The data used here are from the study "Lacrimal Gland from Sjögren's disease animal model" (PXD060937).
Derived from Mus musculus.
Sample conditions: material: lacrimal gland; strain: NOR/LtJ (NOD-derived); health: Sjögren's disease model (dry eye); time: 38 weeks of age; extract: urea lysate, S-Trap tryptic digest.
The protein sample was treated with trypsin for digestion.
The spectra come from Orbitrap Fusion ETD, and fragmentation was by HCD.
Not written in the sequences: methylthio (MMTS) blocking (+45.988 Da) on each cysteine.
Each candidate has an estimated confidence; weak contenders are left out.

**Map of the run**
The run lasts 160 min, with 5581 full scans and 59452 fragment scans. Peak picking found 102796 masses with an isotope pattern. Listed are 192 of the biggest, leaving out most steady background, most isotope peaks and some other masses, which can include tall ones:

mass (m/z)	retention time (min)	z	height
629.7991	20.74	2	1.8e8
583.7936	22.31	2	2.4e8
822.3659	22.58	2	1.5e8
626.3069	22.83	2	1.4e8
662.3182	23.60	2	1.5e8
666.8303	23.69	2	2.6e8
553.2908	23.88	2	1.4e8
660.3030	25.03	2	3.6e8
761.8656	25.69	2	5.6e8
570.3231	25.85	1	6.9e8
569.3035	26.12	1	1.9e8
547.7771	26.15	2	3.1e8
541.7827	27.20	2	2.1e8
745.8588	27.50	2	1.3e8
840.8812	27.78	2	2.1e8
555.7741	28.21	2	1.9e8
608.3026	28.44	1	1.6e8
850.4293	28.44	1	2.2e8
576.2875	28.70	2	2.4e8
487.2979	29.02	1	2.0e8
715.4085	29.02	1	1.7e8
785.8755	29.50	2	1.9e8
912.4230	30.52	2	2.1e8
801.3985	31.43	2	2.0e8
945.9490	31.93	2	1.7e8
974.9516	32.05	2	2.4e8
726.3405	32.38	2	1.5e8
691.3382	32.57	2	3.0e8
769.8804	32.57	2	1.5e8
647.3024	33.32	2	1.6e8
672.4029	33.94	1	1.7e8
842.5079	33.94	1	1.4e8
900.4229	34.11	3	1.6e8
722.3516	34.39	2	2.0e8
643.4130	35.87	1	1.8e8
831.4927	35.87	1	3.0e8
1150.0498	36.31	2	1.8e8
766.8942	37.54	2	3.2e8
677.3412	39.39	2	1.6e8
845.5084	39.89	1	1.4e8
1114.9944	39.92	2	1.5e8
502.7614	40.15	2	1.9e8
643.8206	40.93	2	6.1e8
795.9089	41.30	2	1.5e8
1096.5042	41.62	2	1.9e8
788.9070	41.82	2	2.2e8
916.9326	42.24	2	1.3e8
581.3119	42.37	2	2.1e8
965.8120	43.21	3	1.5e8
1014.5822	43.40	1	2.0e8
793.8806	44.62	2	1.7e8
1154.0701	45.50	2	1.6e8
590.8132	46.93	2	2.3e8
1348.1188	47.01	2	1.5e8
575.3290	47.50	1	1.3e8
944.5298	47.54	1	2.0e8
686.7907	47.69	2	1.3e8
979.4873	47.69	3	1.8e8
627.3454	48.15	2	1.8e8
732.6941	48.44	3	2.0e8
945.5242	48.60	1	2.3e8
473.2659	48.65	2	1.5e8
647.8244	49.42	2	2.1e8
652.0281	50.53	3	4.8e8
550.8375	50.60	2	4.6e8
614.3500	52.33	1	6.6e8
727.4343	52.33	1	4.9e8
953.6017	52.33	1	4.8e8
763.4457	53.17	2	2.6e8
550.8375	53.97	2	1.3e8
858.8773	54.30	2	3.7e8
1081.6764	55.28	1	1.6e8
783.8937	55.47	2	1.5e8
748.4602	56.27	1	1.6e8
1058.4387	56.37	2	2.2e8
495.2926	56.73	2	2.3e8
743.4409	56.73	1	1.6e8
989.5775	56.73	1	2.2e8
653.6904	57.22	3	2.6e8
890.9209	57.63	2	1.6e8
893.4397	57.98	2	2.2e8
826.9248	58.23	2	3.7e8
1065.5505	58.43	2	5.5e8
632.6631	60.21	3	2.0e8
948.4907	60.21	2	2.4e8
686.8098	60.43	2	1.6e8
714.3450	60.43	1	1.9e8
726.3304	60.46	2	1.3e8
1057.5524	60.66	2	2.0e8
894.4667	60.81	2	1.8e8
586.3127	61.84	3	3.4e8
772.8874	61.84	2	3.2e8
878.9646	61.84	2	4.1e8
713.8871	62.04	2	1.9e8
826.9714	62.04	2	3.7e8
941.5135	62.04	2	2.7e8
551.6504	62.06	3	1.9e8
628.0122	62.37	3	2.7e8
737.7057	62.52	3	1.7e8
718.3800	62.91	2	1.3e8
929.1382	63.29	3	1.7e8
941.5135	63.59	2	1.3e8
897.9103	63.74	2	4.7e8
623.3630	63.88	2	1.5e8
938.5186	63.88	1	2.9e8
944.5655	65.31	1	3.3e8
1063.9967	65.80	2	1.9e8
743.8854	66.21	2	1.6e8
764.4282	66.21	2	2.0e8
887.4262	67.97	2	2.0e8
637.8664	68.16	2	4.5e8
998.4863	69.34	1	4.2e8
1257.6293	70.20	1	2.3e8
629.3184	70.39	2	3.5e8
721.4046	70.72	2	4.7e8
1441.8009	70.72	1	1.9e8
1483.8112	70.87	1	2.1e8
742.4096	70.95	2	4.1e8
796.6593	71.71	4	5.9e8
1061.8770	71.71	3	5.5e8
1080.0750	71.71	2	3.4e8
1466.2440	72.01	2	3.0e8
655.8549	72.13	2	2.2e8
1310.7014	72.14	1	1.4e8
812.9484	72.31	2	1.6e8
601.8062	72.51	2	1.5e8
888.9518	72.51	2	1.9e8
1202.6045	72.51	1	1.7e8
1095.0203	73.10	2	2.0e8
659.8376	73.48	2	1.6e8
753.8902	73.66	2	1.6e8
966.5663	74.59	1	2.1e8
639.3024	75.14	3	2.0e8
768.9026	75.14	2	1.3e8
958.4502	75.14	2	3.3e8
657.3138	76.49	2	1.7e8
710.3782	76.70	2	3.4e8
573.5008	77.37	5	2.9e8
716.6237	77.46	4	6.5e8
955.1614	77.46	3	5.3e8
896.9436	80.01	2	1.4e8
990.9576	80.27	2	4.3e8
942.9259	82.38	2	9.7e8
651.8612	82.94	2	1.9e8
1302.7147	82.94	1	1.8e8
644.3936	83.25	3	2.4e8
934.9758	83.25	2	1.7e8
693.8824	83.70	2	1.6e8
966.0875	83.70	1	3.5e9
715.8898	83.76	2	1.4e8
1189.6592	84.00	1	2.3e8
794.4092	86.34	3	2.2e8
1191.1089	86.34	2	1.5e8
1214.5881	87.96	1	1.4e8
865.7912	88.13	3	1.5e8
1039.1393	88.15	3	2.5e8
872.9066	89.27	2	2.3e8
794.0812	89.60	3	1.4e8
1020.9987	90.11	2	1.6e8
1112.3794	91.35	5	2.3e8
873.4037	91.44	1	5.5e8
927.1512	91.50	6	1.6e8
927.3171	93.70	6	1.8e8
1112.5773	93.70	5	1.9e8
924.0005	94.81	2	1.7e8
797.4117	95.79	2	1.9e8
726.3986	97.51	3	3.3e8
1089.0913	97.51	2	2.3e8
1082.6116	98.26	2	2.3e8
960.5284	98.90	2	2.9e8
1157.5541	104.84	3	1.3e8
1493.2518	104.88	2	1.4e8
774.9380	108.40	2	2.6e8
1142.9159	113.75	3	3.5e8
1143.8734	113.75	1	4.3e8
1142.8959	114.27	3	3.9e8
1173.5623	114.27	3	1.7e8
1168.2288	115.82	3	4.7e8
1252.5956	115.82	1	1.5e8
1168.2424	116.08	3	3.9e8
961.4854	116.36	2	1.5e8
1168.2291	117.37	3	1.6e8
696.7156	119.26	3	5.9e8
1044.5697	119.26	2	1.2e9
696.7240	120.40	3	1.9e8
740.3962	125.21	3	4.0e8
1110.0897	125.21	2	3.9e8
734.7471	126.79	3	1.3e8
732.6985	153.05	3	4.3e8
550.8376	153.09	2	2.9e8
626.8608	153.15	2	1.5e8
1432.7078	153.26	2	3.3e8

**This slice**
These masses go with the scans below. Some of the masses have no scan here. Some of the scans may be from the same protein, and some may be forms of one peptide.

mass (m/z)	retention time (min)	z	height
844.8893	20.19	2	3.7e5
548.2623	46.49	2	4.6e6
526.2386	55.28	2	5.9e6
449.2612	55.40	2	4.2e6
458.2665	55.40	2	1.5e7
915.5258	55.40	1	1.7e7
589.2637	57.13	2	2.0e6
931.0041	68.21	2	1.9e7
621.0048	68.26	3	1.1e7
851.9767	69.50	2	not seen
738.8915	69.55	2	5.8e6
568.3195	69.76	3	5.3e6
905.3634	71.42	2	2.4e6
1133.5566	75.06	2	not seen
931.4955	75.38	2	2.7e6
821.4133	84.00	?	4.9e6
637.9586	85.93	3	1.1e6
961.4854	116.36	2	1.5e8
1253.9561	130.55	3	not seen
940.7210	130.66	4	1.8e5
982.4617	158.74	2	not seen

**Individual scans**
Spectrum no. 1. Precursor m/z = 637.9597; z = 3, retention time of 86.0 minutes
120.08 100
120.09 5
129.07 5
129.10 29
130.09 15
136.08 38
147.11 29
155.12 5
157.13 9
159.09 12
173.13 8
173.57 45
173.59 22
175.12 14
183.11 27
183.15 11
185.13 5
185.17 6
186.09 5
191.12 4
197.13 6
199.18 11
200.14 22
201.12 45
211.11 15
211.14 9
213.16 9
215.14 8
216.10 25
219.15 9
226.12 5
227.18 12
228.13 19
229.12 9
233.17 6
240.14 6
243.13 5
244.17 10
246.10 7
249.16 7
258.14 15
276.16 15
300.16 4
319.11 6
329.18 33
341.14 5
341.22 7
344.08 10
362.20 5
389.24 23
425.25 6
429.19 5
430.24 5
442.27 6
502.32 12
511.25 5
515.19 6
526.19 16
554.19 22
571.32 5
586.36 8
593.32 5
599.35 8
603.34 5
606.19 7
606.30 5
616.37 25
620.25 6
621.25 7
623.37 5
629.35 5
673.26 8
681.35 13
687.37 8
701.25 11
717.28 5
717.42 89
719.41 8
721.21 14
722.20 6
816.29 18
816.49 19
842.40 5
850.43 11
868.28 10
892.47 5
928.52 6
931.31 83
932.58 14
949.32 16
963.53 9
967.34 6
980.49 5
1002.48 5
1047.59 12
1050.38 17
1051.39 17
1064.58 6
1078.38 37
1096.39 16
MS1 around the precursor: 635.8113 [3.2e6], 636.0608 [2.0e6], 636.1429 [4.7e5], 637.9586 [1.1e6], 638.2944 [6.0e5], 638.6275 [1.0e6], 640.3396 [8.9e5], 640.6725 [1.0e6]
Matched peaks: 147.11 = y(1), 276.16 = y(2), 389.24 = y(3), 502.32 = y(4), 616.37 = y(5), 717.42 = y(6), 816.49 = y(7), 229.12 = b(2), 949.32 = b(8), 1096.39 = b(9), 129.10 = y(1)-H2O, 130.09 = y(1)-NH3, 599.35 = y(5)-NH3, 211.11 = b(2)-H2O, 554.19 = b(5)-H2O, 701.25 = b(6)-H2O, 816.29 = b(7)-H2O, 931.31 = b(8)-H2O, 1078.38 = b(9)-H2O, 201.12 = a(2), 258.14 = a(3), 199.18 = int(LI-CO), 200.14 = int(NL-CO), 215.14 = int(IE-CO), 216.10 = int(TN), 227.18 = int(LI), 228.13 = int(NL), 243.13 = int(IE), 329.18 = int(TNL), 341.22 = int(NLI), 344.08 = int(GCH), 442.27 = int(TNLI), 515.19 = int(HFDD), 120.08 = immonium F
Best candidate: EVGCHFDDFVTNLIEK (prob. 0.99)
Source protein: Sterol O-acyltransferase 1 (Soat1, Q61263)

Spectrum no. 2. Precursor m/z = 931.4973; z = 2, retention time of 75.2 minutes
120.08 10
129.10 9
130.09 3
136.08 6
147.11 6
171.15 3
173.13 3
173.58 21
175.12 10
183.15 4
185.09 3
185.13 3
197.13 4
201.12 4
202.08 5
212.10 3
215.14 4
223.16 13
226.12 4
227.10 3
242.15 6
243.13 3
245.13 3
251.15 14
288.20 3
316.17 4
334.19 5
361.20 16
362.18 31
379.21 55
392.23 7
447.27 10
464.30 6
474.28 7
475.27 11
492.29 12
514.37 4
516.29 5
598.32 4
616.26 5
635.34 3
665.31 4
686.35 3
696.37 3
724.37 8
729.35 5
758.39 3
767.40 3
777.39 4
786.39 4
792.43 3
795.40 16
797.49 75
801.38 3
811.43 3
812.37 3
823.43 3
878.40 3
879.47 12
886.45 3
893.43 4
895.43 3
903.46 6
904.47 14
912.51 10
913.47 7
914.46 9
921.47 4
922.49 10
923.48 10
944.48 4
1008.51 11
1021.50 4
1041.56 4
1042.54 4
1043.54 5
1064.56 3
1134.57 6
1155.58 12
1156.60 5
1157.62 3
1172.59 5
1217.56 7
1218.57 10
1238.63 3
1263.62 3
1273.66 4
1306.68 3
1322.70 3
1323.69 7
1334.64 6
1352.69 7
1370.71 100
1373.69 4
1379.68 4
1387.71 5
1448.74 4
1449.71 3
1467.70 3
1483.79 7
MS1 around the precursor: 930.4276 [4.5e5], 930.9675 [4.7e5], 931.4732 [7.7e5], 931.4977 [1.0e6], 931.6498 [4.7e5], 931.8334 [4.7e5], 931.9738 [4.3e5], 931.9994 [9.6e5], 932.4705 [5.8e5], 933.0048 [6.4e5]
Matched peaks: 175.12 = y(1), 288.20 = y(2), 514.37 = y(4), 797.49 = y(7), 912.51 = y(8), 1041.56 = y(9), 1172.59 = y(10), 1273.66 = y(11), 1370.71 = y(12), 1483.79 = y(13), 242.15 = b(2), 379.21 = b(3), 492.29 = b(4), 1155.58 = y(10)-NH3, 1352.69 = y(12)-H2O, 361.20 = b(3)-H2O, 362.18 = b(3)-NH3, 474.28 = b(4)-H2O, 475.27 = b(4)-NH3, 464.30 = a(4), 922.49 = parent-H2O++, 215.14 = int(EL-CO), 223.16 = int(LH-CO), 227.10 = int(PE), 243.13 = int(EL), 251.15 = int(LH)
Best candidate: QLHIPTMEN[+0.9840]GPELILR (prob. 0.99)
Source protein: Branched-chain-amino-acid aminotransferase, mitochondrial (Bcat2, O35855)

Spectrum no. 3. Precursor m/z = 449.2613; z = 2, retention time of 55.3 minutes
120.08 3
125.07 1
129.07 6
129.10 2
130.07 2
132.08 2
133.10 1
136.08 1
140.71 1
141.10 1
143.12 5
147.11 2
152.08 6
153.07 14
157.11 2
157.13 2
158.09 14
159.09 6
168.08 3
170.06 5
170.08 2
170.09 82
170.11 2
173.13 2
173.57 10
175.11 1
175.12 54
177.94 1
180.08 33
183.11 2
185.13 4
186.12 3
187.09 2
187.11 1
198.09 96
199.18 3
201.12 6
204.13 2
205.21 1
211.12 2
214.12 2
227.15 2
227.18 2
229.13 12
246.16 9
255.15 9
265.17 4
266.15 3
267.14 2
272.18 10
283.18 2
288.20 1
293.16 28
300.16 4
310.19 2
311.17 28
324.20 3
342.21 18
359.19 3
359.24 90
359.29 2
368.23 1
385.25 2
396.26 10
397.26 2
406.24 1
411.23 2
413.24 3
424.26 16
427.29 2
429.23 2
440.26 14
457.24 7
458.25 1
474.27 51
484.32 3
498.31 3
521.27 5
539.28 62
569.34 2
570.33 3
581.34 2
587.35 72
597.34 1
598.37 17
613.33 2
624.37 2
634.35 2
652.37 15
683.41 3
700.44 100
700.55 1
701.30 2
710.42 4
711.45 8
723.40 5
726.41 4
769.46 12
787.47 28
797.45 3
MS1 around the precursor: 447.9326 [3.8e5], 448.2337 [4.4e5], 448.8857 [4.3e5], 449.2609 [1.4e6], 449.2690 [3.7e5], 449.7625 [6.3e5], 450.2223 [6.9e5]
Matched peaks: 175.12 = y(1), 246.16 = y(2), 359.24 = y(3), 474.27 = y(4), 587.35 = y(5), 700.44 = y(6), 769.46 = y(7), 198.09 = b(2), 311.17 = b(3), 424.26 = b(4), 539.28 = b(5), 652.37 = b(6), 723.40 = b(7), 157.11 = y(1)-H2O, 158.09 = y(1)-NH3, 229.13 = y(2)-NH3, 457.24 = y(4)-NH3, 569.34 = y(5)-H2O, 570.33 = y(5)-NH3, 683.41 = y(6)-NH3, 342.21 = y(6)-NH3++, 180.08 = b(2)-H2O, 293.16 = b(3)-H2O, 406.24 = b(4)-H2O, 521.27 = b(5)-H2O, 634.35 = b(6)-H2O, 170.09 = a(2), 283.18 = a(3), 396.26 = a(4), 624.37 = a(6), 440.26 = parent-H2O++, 157.13 = int(LA-CO), 183.11 = int(S[-18.0106]L), 185.13 = int(LA), 199.18 = int(LL-CO), 227.18 = int(LL), 300.16 = int(DLA), 411.23 = int(S[-18.0106]LLD), 413.24 = int(LDLA)
Best candidate: QS[-18.0106]LLDLAR (prob. 0.85)
Source protein: Branched-chain-amino-acid aminotransferase, mitochondrial (Bcat2, O35855)

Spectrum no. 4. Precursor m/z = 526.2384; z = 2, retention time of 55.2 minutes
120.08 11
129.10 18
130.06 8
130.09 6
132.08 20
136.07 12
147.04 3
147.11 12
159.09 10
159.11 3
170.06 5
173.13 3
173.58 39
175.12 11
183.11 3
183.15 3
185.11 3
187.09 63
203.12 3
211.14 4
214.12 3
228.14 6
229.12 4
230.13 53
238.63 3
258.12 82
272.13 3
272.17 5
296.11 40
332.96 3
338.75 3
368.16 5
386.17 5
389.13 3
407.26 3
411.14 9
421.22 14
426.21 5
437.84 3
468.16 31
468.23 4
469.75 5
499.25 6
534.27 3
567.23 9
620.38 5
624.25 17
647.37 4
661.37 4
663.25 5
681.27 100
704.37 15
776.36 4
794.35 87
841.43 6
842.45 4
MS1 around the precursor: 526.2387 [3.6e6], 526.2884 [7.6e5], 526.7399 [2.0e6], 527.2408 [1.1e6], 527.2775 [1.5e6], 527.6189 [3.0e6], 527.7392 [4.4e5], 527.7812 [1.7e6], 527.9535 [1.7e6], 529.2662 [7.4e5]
Matched peaks: 147.11 = y(1), 296.11 = y(2), 411.14 = y(3), 468.16 = y(4), 567.23 = y(5), 624.25 = y(6), 681.27 = y(7), 794.35 = y(8), 258.12 = b(2), 129.10 = y(1)-H2O, 130.09 = y(1)-NH3, 663.25 = y(7)-H2O, 230.13 = a(2), 214.12 = int(GGV), 228.14 = int(IGG), 272.13 = int(VGD), 159.09 = immonium W
Best candidate: AWIGGVGDCK (prob. 0.99)
Source protein: Branched-chain-amino-acid aminotransferase, mitochondrial (Bcat2, O35855)

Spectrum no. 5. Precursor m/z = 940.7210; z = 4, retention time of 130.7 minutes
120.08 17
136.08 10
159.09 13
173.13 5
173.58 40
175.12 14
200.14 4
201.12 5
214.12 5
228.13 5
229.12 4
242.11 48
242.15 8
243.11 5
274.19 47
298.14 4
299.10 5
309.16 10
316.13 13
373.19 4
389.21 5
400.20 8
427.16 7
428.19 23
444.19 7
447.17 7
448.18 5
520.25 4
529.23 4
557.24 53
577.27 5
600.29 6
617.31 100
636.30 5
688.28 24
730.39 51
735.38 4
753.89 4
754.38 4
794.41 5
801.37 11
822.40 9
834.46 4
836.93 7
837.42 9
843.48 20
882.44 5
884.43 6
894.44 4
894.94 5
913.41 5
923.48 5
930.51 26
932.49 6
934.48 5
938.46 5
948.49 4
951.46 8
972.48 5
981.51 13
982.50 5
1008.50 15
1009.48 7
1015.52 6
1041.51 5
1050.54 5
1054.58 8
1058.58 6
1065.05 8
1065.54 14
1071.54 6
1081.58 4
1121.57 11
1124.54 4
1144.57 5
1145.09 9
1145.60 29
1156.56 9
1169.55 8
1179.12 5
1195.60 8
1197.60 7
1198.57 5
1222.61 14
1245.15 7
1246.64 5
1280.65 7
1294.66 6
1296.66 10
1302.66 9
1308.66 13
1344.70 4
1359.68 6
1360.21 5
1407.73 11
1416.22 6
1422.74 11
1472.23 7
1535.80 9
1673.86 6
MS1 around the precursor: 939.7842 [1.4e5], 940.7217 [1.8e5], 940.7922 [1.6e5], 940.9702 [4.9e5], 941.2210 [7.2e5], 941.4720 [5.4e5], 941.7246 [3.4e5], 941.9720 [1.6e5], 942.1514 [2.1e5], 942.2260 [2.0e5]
Matched peaks: 175.12 = y(1), 274.19 = y(2), 389.21 = y(3), 520.25 = y(4), 617.31 = y(5), 309.16 = y(5)++, 730.39 = y(6), 843.48 = y(7), 930.51 = y(8), 1058.58 = y(9), 1145.60 = y(10), 1308.66 = y(11), 1407.73 = y(12), 1535.80 = y(13), 836.93 = y(14)++, 1145.09 = y(19)++, 1245.15 = y(21)++, 1302.66 = y(22)++, 1416.22 = y(24)++, 242.11 = b(2), 428.19 = b(3), 557.24 = b(4), 688.28 = b(5), 801.37 = b(6), 1156.56 = b(9), 600.29 = y(5)-NH3, 948.49 = y(16)-H2O++, 214.12 = a(2), 400.20 = a(3), 173.13 = int(SL-CO), 200.14 = int(NL-CO), 201.12 = int(SL), 228.13 = int(NL), 229.12 = int(LD), 242.15 = int(LQ), 316.13 = int(WE), 373.19 = int(MLQ), 447.17 = int(WEM), 120.08 = immonium F, 136.08 = immonium Y, 159.09 = immonium W
Best candidate: [+42.0106]-AQWEMLQNLDSLFLDQLHQVYSQSILPMDVR (prob. 0.99)
Source protein: Signal transducer and activator of transcription (Stat2, Q3UDU1)

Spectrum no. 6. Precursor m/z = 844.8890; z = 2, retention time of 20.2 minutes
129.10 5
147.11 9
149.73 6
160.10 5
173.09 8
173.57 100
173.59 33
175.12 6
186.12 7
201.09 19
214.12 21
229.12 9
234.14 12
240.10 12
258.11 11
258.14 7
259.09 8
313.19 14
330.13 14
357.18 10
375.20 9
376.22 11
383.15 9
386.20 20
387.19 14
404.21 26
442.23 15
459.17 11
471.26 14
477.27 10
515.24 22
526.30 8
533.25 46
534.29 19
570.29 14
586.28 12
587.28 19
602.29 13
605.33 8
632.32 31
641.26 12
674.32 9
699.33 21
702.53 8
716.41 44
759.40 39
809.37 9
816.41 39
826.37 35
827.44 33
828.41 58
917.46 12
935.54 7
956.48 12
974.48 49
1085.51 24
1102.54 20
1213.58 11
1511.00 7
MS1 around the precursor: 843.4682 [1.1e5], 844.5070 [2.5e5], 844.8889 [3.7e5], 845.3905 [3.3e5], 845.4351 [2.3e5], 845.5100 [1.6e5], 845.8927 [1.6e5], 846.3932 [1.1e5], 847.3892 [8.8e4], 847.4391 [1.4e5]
Matched peaks: 147.11 = y(1), 234.14 = y(2), 376.22 = y(4), 477.27 = y(5), 534.29 = y(6), 605.33 = y(7), 759.40 = y(9), 816.41 = y(10), 917.46 = y(11), 974.48 = y(12), 1102.54 = y(13), 809.37 = y(17)++, 201.09 = b(2), 330.13 = b(3), 459.17 = b(4), 129.10 = y(1)-H2O, 956.48 = y(12)-H2O, 1085.51 = y(13)-NH3, 1213.58 = y(14)-NH3, 173.09 = a(2)
Best candidate: AEEEQQGTGPGAGTAASK (prob. 0.99)
Source protein: Rho GTPase-activating protein 45 (Arhgap45, Q3TBD2)

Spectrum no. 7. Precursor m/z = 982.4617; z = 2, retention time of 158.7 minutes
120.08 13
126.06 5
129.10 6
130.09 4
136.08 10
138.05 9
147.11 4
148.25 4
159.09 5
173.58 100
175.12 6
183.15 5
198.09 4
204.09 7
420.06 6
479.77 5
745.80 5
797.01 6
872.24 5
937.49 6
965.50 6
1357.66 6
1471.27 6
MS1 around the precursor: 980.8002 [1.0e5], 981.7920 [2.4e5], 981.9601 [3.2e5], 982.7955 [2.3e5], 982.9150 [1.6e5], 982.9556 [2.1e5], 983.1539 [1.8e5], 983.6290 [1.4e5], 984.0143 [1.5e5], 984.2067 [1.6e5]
Matched peaks: none
Best candidate: unknown

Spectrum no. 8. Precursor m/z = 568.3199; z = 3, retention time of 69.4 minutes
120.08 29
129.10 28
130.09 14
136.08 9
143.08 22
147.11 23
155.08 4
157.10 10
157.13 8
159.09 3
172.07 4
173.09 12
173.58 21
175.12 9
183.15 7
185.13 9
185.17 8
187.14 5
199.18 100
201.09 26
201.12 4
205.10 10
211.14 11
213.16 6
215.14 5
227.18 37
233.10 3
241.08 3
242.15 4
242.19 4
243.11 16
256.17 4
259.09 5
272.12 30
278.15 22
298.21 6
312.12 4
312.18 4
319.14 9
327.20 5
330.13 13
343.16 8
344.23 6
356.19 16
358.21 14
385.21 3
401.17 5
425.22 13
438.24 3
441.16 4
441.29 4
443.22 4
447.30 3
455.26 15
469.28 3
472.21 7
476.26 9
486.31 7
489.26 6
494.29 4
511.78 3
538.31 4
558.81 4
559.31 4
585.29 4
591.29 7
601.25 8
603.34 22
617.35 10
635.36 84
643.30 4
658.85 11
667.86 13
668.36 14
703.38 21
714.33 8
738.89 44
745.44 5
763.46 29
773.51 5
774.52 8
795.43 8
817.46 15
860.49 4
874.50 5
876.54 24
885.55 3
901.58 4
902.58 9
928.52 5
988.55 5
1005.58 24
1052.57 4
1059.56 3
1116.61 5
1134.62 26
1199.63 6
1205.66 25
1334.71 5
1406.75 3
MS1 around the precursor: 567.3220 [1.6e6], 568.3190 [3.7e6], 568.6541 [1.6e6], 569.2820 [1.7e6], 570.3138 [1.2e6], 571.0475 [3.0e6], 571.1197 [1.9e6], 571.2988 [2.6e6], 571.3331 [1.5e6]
Matched peaks: 147.11 = y(1), 278.15 = y(2), 425.22 = y(3), 538.31 = y(4), 635.36 = y(5), 763.46 = y(6), 876.54 = y(7), 1005.58 = y(8), 1134.62 = y(9), 1205.66 = y(10), 603.34 = y(10)++, 1334.71 = y(11), 667.86 = y(11)++, 703.38 = y(12)++, 738.89 = y(13)++, 795.43 = y(14)++, 227.18 = b(2), 298.21 = b(3), 129.10 = y(1)-H2O, 130.09 = y(1)-NH3, 988.55 = y(8)-NH3, 494.29 = y(8)-H2O++, 1116.61 = y(9)-H2O, 558.81 = y(9)-H2O++, 559.31 = y(9)-NH3++, 658.85 = y(11)-H2O++, 199.18 = a(2), 143.08 = int(AA), 157.13 = int(LA-CO), 173.09 = int(AE-CO), 183.15 = int(PL-CO), 185.13 = int(LA), 201.09 = int(AE), 211.14 = int(PL), 241.08 = int(EE-H2O), 242.19 = int(LK), 256.17 = int(LAA), 259.09 = int(EE), 272.12 = int(AAE), 312.12 = int(EAE-H2O), 330.13 = int(EAE), 343.16 = int(AAEA), 358.21 = int(PLF), 385.21 = int(LAAE), 401.17 = int(AEAE), 443.22 = int(AEEL), 486.31 = int(KPLF), 489.26 = int(PLFM), 120.08 = immonium F, 668.36 = y(11)++ M+1
Best candidate: LLAAEAEELKPLFMK (prob. 0.99)
Source protein: Sterol O-acyltransferase 1 (Soat1, Q61263)

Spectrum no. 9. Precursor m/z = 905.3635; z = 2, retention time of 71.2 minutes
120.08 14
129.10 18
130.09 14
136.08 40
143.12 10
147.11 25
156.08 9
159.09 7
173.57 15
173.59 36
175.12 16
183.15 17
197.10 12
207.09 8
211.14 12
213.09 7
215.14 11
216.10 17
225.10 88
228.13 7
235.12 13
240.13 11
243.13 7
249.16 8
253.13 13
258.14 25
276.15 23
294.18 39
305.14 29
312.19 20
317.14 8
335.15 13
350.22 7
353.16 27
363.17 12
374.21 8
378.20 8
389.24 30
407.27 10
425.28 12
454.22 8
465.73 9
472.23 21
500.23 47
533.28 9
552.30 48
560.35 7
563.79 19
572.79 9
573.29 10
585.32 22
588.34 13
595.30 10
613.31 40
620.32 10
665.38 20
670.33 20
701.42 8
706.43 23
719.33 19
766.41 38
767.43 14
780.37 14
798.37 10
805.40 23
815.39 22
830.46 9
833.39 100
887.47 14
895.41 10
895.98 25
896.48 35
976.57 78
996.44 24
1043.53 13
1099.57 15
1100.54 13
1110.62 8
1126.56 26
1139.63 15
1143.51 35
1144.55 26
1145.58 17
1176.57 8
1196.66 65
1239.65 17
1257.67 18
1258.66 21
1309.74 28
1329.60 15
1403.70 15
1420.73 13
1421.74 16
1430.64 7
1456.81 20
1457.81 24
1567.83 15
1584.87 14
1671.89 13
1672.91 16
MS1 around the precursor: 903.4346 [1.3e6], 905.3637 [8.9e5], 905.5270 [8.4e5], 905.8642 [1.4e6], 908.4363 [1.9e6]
Matched peaks: 175.12 = y(1), 374.21 = y(3), 780.37 = y(6), 895.41 = y(7), 996.44 = y(8), 1143.51 = y(9), 1329.60 = y(10), 1430.64 = y(11), 213.09 = b(2)-H2O, 120.08 = immonium F, 136.08 = immonium Y, 159.09 = immonium W
Best candidate: ETCTWFTDNYEQAR (prob. 0.90)
Source protein: GDP-L-fucose synthase (Gfus, P23591)
Probably mixed in: HSQFIGYPITLYLEK (2+, m/z 904.98): 147.11 = y(1), 225.10 = b(2), 276.15 = y(2), 353.16 = b(3), 389.24 = y(3), 500.23 = b(4), 552.30 = y(4), 613.31 = b(5), 665.38 = y(5), 670.33 = b(6), 833.39 = b(7), 976.57 = y(8), 1043.53 = b(9), 1196.66 = y(10), 1257.67 = b(11), 1309.74 = y(11), 1420.73 = b(12), 1456.81 = y(12), 1584.87 = y(13)

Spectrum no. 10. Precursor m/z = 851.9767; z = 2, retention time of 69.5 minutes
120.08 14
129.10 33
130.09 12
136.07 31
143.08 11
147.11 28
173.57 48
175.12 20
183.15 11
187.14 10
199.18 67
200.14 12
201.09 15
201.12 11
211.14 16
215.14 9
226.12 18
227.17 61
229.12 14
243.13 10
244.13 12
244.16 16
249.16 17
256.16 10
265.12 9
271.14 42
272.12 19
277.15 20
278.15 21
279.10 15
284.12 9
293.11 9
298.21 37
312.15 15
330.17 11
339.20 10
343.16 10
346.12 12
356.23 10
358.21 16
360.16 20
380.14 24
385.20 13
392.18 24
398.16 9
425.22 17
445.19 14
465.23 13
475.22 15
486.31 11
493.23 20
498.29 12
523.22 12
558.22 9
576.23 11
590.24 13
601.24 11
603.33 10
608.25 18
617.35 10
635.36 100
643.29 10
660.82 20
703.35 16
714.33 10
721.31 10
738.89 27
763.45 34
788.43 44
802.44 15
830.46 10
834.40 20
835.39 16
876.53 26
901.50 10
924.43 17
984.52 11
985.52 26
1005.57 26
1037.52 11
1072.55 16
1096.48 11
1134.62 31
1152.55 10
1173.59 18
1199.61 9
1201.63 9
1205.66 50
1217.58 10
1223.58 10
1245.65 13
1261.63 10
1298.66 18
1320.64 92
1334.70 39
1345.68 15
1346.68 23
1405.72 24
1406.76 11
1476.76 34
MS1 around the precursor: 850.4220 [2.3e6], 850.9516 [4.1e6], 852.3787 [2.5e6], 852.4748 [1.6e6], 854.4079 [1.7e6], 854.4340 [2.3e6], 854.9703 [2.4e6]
Same neutral mass as scan 8, at another charge and at about the same time. Shared peaks include scan 8's y(6), y(7), y(8), y(9), y(10), y(10)++, y(11) and y(13)++.
Matched peaks: 147.11 = y(1), 278.15 = y(2), 425.22 = y(3), 635.36 = y(5), 763.45 = y(6), 876.53 = y(7), 1005.57 = y(8), 1134.62 = y(9), 1205.66 = y(10), 603.33 = y(10)++, 1334.70 = y(11), 1405.72 = y(12), 1476.76 = y(13), 738.89 = y(13)++, 227.17 = b(2), 298.21 = b(3), 498.29 = b(5), 129.10 = y(1)-H2O, 130.09 = y(1)-NH3, 199.18 = a(2), 256.16 = int(LAA), 272.12 = int(AAE), 358.21 = int(PLF), 385.20 = int(LAAE), 120.08 = immonium F
Best candidate: LLAAEAEELKPLFMK (prob. 0.99)
Source protein: Sterol O-acyltransferase 1 (Soat1, Q61263)

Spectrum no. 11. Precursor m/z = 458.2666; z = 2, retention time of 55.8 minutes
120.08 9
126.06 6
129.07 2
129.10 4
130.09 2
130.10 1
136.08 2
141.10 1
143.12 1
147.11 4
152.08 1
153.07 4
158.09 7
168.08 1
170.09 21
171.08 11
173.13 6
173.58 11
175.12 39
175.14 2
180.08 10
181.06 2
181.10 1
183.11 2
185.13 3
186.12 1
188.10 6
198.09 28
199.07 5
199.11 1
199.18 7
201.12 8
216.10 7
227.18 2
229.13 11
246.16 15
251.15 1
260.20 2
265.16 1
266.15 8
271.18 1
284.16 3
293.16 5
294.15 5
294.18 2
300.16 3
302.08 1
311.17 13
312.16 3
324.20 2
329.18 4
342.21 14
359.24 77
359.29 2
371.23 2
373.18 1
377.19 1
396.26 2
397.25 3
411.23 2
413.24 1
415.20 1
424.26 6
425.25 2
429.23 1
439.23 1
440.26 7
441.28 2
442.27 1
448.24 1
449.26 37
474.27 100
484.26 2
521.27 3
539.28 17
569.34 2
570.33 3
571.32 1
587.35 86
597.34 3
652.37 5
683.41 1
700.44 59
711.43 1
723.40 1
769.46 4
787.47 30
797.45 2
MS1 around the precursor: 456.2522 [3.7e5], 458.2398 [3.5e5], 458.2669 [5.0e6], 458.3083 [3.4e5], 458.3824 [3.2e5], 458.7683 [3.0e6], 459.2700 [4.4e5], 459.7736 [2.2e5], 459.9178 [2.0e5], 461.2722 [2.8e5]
Against scan 3, the neutral mass is about 18.01 Da heavier. Recurring here: that scan's y(1), y(2), y(3), y(4), y(5) and y(6). Shifted by that mass: that scan's b(2) to 216.10, b(3) to 329.18, y(7) to 787.47.
Matched peaks: 175.12 = y(1), 246.16 = y(2), 359.24 = y(3), 474.27 = y(4), 587.35 = y(5), 294.18 = y(5)++, 700.44 = y(6), 787.47 = y(7), 216.10 = b(2), 329.18 = b(3), 158.09 = y(1)-NH3, 229.13 = y(2)-NH3, 569.34 = y(5)-H2O, 570.33 = y(5)-NH3, 683.41 = y(6)-NH3, 769.46 = y(7)-H2O, 198.09 = b(2)-H2O, 199.07 = b(2)-NH3, 311.17 = b(3)-H2O, 312.16 = b(3)-NH3, 424.26 = b(4)-H2O, 539.28 = b(5)-H2O, 652.37 = b(6)-H2O, 723.40 = b(7)-H2O, 188.10 = a(2), 449.26 = parent-H2O++, 173.13 = int(SL-CO), 183.11 = int(SL-H2O), 185.13 = int(LA), 199.18 = int(LL-CO), 201.12 = int(SL), 227.18 = int(LL), 300.16 = int(DLA), 429.23 = int(SLLD)
Best candidate: QSLLDLAR (prob. 0.99)
Source protein: Branched-chain-amino-acid aminotransferase, mitochondrial (Bcat2, O35855)

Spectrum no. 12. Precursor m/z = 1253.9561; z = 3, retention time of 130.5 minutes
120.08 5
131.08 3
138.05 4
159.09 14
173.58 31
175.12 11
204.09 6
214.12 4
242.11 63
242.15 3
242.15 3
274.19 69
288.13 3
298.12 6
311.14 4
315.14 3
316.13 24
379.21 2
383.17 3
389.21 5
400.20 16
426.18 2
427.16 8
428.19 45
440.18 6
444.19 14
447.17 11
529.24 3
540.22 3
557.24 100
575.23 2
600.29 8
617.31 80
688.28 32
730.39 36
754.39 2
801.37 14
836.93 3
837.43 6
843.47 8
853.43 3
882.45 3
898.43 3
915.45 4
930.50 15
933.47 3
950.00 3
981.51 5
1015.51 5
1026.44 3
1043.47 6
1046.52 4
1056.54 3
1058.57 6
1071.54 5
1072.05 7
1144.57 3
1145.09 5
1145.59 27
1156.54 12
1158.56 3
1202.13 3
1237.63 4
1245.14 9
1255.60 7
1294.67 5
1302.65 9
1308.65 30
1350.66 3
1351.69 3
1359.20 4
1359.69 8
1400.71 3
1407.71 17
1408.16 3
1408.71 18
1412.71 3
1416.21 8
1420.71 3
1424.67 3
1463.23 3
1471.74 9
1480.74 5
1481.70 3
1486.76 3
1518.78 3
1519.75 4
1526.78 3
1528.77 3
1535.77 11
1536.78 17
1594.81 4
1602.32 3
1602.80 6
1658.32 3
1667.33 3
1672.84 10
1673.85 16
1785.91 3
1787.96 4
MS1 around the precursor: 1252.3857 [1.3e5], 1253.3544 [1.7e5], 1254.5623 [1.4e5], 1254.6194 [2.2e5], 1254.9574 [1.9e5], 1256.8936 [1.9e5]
Same neutral mass as scan 5, at another charge and at about the same time. Recurring here: that scan's y(11), y(12), y(13), y(14)++, y(19)++, y(21)++, y(22)++ and y(24)++.
Matched peaks: 175.12 = y(1), 274.19 = y(2), 389.21 = y(3), 617.31 = y(5), 730.39 = y(6), 843.47 = y(7), 930.50 = y(8), 1058.57 = y(9), 1145.59 = y(10), 1308.65 = y(11), 1407.71 = y(12), 1535.77 = y(13), 1672.84 = y(14), 836.93 = y(14)++, 1785.91 = y(15), 1071.54 = y(18)++, 1145.09 = y(19)++, 1245.14 = y(21)++, 1302.65 = y(22)++, 1359.20 = y(23)++, 1416.21 = y(24)++, 1536.78 = y(26)++, 1602.32 = y(27)++, 242.11 = b(2), 428.19 = b(3), 557.24 = b(4), 688.28 = b(5), 801.37 = b(6), 1043.47 = b(8), 1156.54 = b(9), 1518.78 = y(13)-NH3, 1471.74 = y(25)-NH3++, 1658.32 = y(28)-NH3++, 1026.44 = b(8)-NH3, 214.12 = a(2), 400.20 = a(3), 529.24 = a(4), 242.15 = int(LQ), 288.13 = int(WE-CO), 298.12 = int(WE-H2O), 316.13 = int(WE), 379.21 = int(QLH), 426.18 = int(QWE-H2O), 444.19 = int(QWE), 447.17 = int(WEM), 575.23 = int(QWEM), 120.08 = immonium F, 159.09 = immonium W, 837.43 = y(14)++ M+1, 1359.69 = y(23)++ M+1, 1408.71 = y(12) M+1, 1673.85 = y(14) M+1
Best candidate: [+42.0106]-AQWEMLQNLDSLFLDQLHQVYSQSILPMDVR (prob. 0.99)
Source protein: Signal transducer and activator of transcription (Stat2, Q3UDU1)

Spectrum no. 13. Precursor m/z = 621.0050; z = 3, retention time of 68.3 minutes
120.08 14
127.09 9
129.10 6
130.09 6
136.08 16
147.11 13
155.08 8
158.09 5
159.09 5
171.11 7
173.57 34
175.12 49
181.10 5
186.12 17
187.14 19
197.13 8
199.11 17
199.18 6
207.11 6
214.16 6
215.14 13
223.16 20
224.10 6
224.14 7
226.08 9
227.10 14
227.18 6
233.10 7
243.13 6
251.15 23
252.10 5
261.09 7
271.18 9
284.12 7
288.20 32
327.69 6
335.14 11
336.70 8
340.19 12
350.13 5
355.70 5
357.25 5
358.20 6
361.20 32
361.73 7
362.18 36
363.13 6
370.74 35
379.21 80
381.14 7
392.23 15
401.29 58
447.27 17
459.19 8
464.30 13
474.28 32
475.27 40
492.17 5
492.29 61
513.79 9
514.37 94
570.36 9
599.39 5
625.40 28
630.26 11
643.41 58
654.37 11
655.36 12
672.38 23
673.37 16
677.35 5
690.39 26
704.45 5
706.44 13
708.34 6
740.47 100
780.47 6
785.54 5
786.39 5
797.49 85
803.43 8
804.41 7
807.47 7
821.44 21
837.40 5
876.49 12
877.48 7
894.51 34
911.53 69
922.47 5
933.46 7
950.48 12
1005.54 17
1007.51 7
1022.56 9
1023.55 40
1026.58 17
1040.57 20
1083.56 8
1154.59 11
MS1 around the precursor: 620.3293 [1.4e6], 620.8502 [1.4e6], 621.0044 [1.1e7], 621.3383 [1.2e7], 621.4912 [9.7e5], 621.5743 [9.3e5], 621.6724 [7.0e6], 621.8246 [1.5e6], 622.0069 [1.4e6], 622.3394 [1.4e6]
Against scan 2, the neutral mass is about 0.99 Da lighter. Shared peaks include scan 2's b(3), b(4), y(1), y(2), y(4) and y(7). Shifted by that mass: that scan's y(8) to 911.53, y(9) to 1040.57.
Matched peaks: 175.12 = y(1), 288.20 = y(2), 401.29 = y(3), 514.37 = y(4), 643.41 = y(5), 740.47 = y(6), 370.74 = y(6)++, 797.49 = y(7), 911.53 = y(8), 1040.57 = y(9), 379.21 = b(3), 492.29 = b(4), 690.39 = b(6), 821.44 = b(7), 950.48 = b(8), 158.09 = y(1)-NH3, 271.18 = y(2)-NH3, 625.40 = y(5)-H2O, 361.73 = y(6)-H2O++, 780.47 = y(7)-NH3, 894.51 = y(8)-NH3, 1022.56 = y(9)-H2O, 1023.55 = y(9)-NH3, 1154.59 = y(10)-NH3, 224.14 = b(2)-H2O, 361.20 = b(3)-H2O, 362.18 = b(3)-NH3, 474.28 = b(4)-H2O, 475.27 = b(4)-NH3, 672.38 = b(6)-H2O, 673.37 = b(6)-NH3, 336.70 = b(6)-H2O++, 803.43 = b(7)-H2O, 804.41 = b(7)-NH3, 933.46 = b(8)-NH3, 214.16 = a(2), 464.30 = a(4), 127.09 = int(GP-CO), 155.08 = int(GP), 171.11 = int(PT-CO), 181.10 = int(PT-H2O), 199.11 = int(PT), 199.18 = int(LI-CO), 215.14 = int(EL-CO), 223.16 = int(LH-CO), 227.10 = int(PE), 227.18 = int(LI), 233.10 = int(TM), 243.13 = int(EL), 251.15 = int(LH), 261.09 = int(ME), 284.12 = int(GPE), 340.19 = int(PEL), 459.19 = int(PTME), 630.26 = int(PTMENG)
Best candidate: QLHIPTMENGPELILR (prob. 0.99)
Source protein: Branched-chain-amino-acid aminotransferase, mitochondrial (Bcat2, O35855)

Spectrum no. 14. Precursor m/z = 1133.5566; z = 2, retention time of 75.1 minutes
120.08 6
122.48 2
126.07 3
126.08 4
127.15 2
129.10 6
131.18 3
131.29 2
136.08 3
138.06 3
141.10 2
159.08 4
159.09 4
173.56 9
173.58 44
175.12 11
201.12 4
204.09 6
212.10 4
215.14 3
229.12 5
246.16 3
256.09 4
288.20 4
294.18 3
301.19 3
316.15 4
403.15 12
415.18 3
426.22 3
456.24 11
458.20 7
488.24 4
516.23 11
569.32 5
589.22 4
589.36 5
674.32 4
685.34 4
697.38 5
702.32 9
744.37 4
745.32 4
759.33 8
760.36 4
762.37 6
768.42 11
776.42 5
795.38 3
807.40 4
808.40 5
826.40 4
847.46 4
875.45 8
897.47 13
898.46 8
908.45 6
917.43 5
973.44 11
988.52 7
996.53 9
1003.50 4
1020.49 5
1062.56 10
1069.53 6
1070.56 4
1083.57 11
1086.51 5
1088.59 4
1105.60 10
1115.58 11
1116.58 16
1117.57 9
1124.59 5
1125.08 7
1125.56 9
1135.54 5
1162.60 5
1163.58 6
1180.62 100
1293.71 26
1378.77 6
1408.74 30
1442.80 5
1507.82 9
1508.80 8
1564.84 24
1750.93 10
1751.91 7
Matched peaks: 175.12 = y(1), 456.24 = y(4), 569.32 = y(5), 697.38 = y(6), 768.42 = y(7), 897.47 = y(8), 996.53 = y(9), 1083.57 = y(10), 1180.62 = y(11), 1293.71 = y(12), 1408.74 = y(13), 1507.82 = y(14), 1564.84 = y(15), 1750.93 = y(16), 229.12 = b(2), 316.15 = b(3), 516.23 = b(5), 702.32 = b(6), 759.33 = b(7), 973.44 = b(9), 1086.51 = b(10), 1162.60 = y(11)-H2O, 1163.58 = y(11)-NH3, 201.12 = a(2), 674.32 = a(6), 1125.08 = parent-NH3++, 159.08 = int(SA), 403.15 = int(DSAE), 458.20 = int(WGVD), 159.09 = immonium W
Best candidate: IDSAEWGVDLPSVEAQLGSHR (prob. 0.99)
Source protein: Plectin (Plec, Q9QXS1)

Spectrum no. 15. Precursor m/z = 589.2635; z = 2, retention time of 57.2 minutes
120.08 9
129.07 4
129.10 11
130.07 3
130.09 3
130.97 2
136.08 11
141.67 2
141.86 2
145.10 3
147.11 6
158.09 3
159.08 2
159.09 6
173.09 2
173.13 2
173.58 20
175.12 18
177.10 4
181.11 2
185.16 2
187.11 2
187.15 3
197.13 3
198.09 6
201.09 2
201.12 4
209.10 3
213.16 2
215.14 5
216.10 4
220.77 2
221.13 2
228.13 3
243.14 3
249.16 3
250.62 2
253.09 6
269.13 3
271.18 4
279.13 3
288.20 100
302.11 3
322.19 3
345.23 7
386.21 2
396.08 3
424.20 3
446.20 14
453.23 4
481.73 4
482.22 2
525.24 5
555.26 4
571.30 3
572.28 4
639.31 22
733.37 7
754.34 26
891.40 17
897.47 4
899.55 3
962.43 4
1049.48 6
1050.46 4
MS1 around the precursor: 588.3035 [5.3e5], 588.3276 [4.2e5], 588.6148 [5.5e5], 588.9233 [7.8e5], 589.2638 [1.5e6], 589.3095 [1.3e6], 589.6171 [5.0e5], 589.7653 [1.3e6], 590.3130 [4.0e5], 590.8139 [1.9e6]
Matched peaks: 175.12 = y(1), 322.19 = y(2), 453.23 = y(3), 639.31 = y(4), 754.34 = y(5), 891.40 = y(6), 446.20 = y(6)++, 962.43 = y(7), 481.73 = y(7)++, 1049.48 = y(8), 525.24 = y(8)++, 129.07 = b(2), 216.10 = b(3), 424.20 = b(5), 158.09 = y(1)-NH3, 198.09 = b(3)-H2O, 269.13 = b(4)-H2O, 120.08 = immonium F, 159.09 = immonium W
Best candidate: GASAHDWMFR (prob. 0.99)
Source protein: Branched-chain-amino-acid aminotransferase, mitochondrial (Bcat2, O35855)

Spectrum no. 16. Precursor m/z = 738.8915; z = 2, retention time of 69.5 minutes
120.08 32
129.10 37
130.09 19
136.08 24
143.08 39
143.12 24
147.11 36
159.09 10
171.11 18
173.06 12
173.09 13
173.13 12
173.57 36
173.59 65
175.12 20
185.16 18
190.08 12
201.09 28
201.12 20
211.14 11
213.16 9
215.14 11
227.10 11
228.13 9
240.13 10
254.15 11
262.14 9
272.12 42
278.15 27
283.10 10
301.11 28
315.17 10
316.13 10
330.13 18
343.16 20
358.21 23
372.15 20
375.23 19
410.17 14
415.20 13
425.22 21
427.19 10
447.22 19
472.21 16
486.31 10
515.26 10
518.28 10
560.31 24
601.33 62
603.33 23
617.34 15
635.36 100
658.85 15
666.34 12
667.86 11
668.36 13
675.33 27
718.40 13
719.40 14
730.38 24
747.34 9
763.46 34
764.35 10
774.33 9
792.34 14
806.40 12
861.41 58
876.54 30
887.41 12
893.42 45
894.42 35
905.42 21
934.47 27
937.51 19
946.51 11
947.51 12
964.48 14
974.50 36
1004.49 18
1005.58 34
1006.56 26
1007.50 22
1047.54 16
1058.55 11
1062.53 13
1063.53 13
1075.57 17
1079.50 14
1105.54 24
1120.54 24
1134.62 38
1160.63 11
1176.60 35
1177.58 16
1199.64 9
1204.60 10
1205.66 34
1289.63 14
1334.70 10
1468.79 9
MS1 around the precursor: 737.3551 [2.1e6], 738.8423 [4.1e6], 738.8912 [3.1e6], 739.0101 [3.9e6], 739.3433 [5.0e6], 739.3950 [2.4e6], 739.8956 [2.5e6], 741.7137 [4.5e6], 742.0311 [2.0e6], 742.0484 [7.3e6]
Against scan 8, the neutral mass is about 226.17 Da lighter. Shared peaks include that scan's y(6), y(7), y(8), y(9), y(10), y(10)++, y(11) and y(11)++.
Matched peaks: 147.11 = y(1), 278.15 = y(2), 425.22 = y(3), 635.36 = y(5), 763.46 = y(6), 876.54 = y(7), 1005.58 = y(8), 1134.62 = y(9), 1205.66 = y(10), 603.33 = y(10)++, 1334.70 = y(11), 667.86 = y(11)++, 143.08 = b(2), 272.12 = b(3), 343.16 = b(4), 472.21 = b(5), 1199.64 = b(11), 129.10 = y(1)-H2O, 130.09 = y(1)-NH3, 658.85 = y(11)-H2O++, 518.28 = b(10)-NH3++, 315.17 = a(4), 730.38 = parent-NH3++, 330.13 = int(EAE), 358.21 = int(PLF), 486.31 = int(KPLF), 120.08 = immonium F, 668.36 = y(11)++ M+1
Best candidate: AAEAEELKPLFMK (prob. 0.99)
Source protein: Sterol O-acyltransferase 1 (Soat1, Q61263)

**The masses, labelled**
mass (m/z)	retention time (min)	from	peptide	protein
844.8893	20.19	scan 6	AEEEQQGTGPGAGTAASK	Arhgap45
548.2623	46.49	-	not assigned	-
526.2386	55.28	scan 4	AWIGGVGDCK	Bcat2
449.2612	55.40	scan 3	QS[-18.0106]LLDLAR	Bcat2
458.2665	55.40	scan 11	QSLLDLAR	Bcat2
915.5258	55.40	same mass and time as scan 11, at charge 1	QSLLDLAR	Bcat2
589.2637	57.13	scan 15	GASAHDWMFR	Bcat2
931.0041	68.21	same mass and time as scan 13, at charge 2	QLHIPTMENGPELILR	Bcat2
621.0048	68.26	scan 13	QLHIPTMENGPELILR	Bcat2
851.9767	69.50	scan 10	LLAAEAEELKPLFMK	Soat1
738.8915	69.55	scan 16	AAEAEELKPLFMK	Soat1
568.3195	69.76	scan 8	LLAAEAEELKPLFMK	Soat1
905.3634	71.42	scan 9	ETCTWFTDNYEQAR	Gfus
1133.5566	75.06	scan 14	IDSAEWGVDLPSVEAQLGSHR	Plec
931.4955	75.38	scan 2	QLHIPTMEN[+0.9840]GPELILR	Bcat2
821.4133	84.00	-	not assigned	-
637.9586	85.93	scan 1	EVGCHFDDFVTNLIEK	Soat1
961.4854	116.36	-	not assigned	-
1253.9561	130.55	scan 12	[+42.0106]-AQWEMLQNLDSLFLDQLHQVYSQSILPMDVR	Stat2
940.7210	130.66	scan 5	[+42.0106]-AQWEMLQNLDSLFLDQLHQVYSQSILPMDVR	Stat2
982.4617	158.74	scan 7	not assigned	-

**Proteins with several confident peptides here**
- Scans 1, 8, 10 and 16: 3 peptides of Sterol O-acyltransferase 1 (Soat1, Q61263). These scans cover residues 43-73 of its 540 residues.
- Scans 2, 3, 4, 11, 13 and 15: 4 peptides of Branched-chain-amino-acid aminotransferase, mitochondrial (Bcat2, O35855). These scans cover residues 221-230, 300-307, 357-372 and 383-392 of its 393 residues.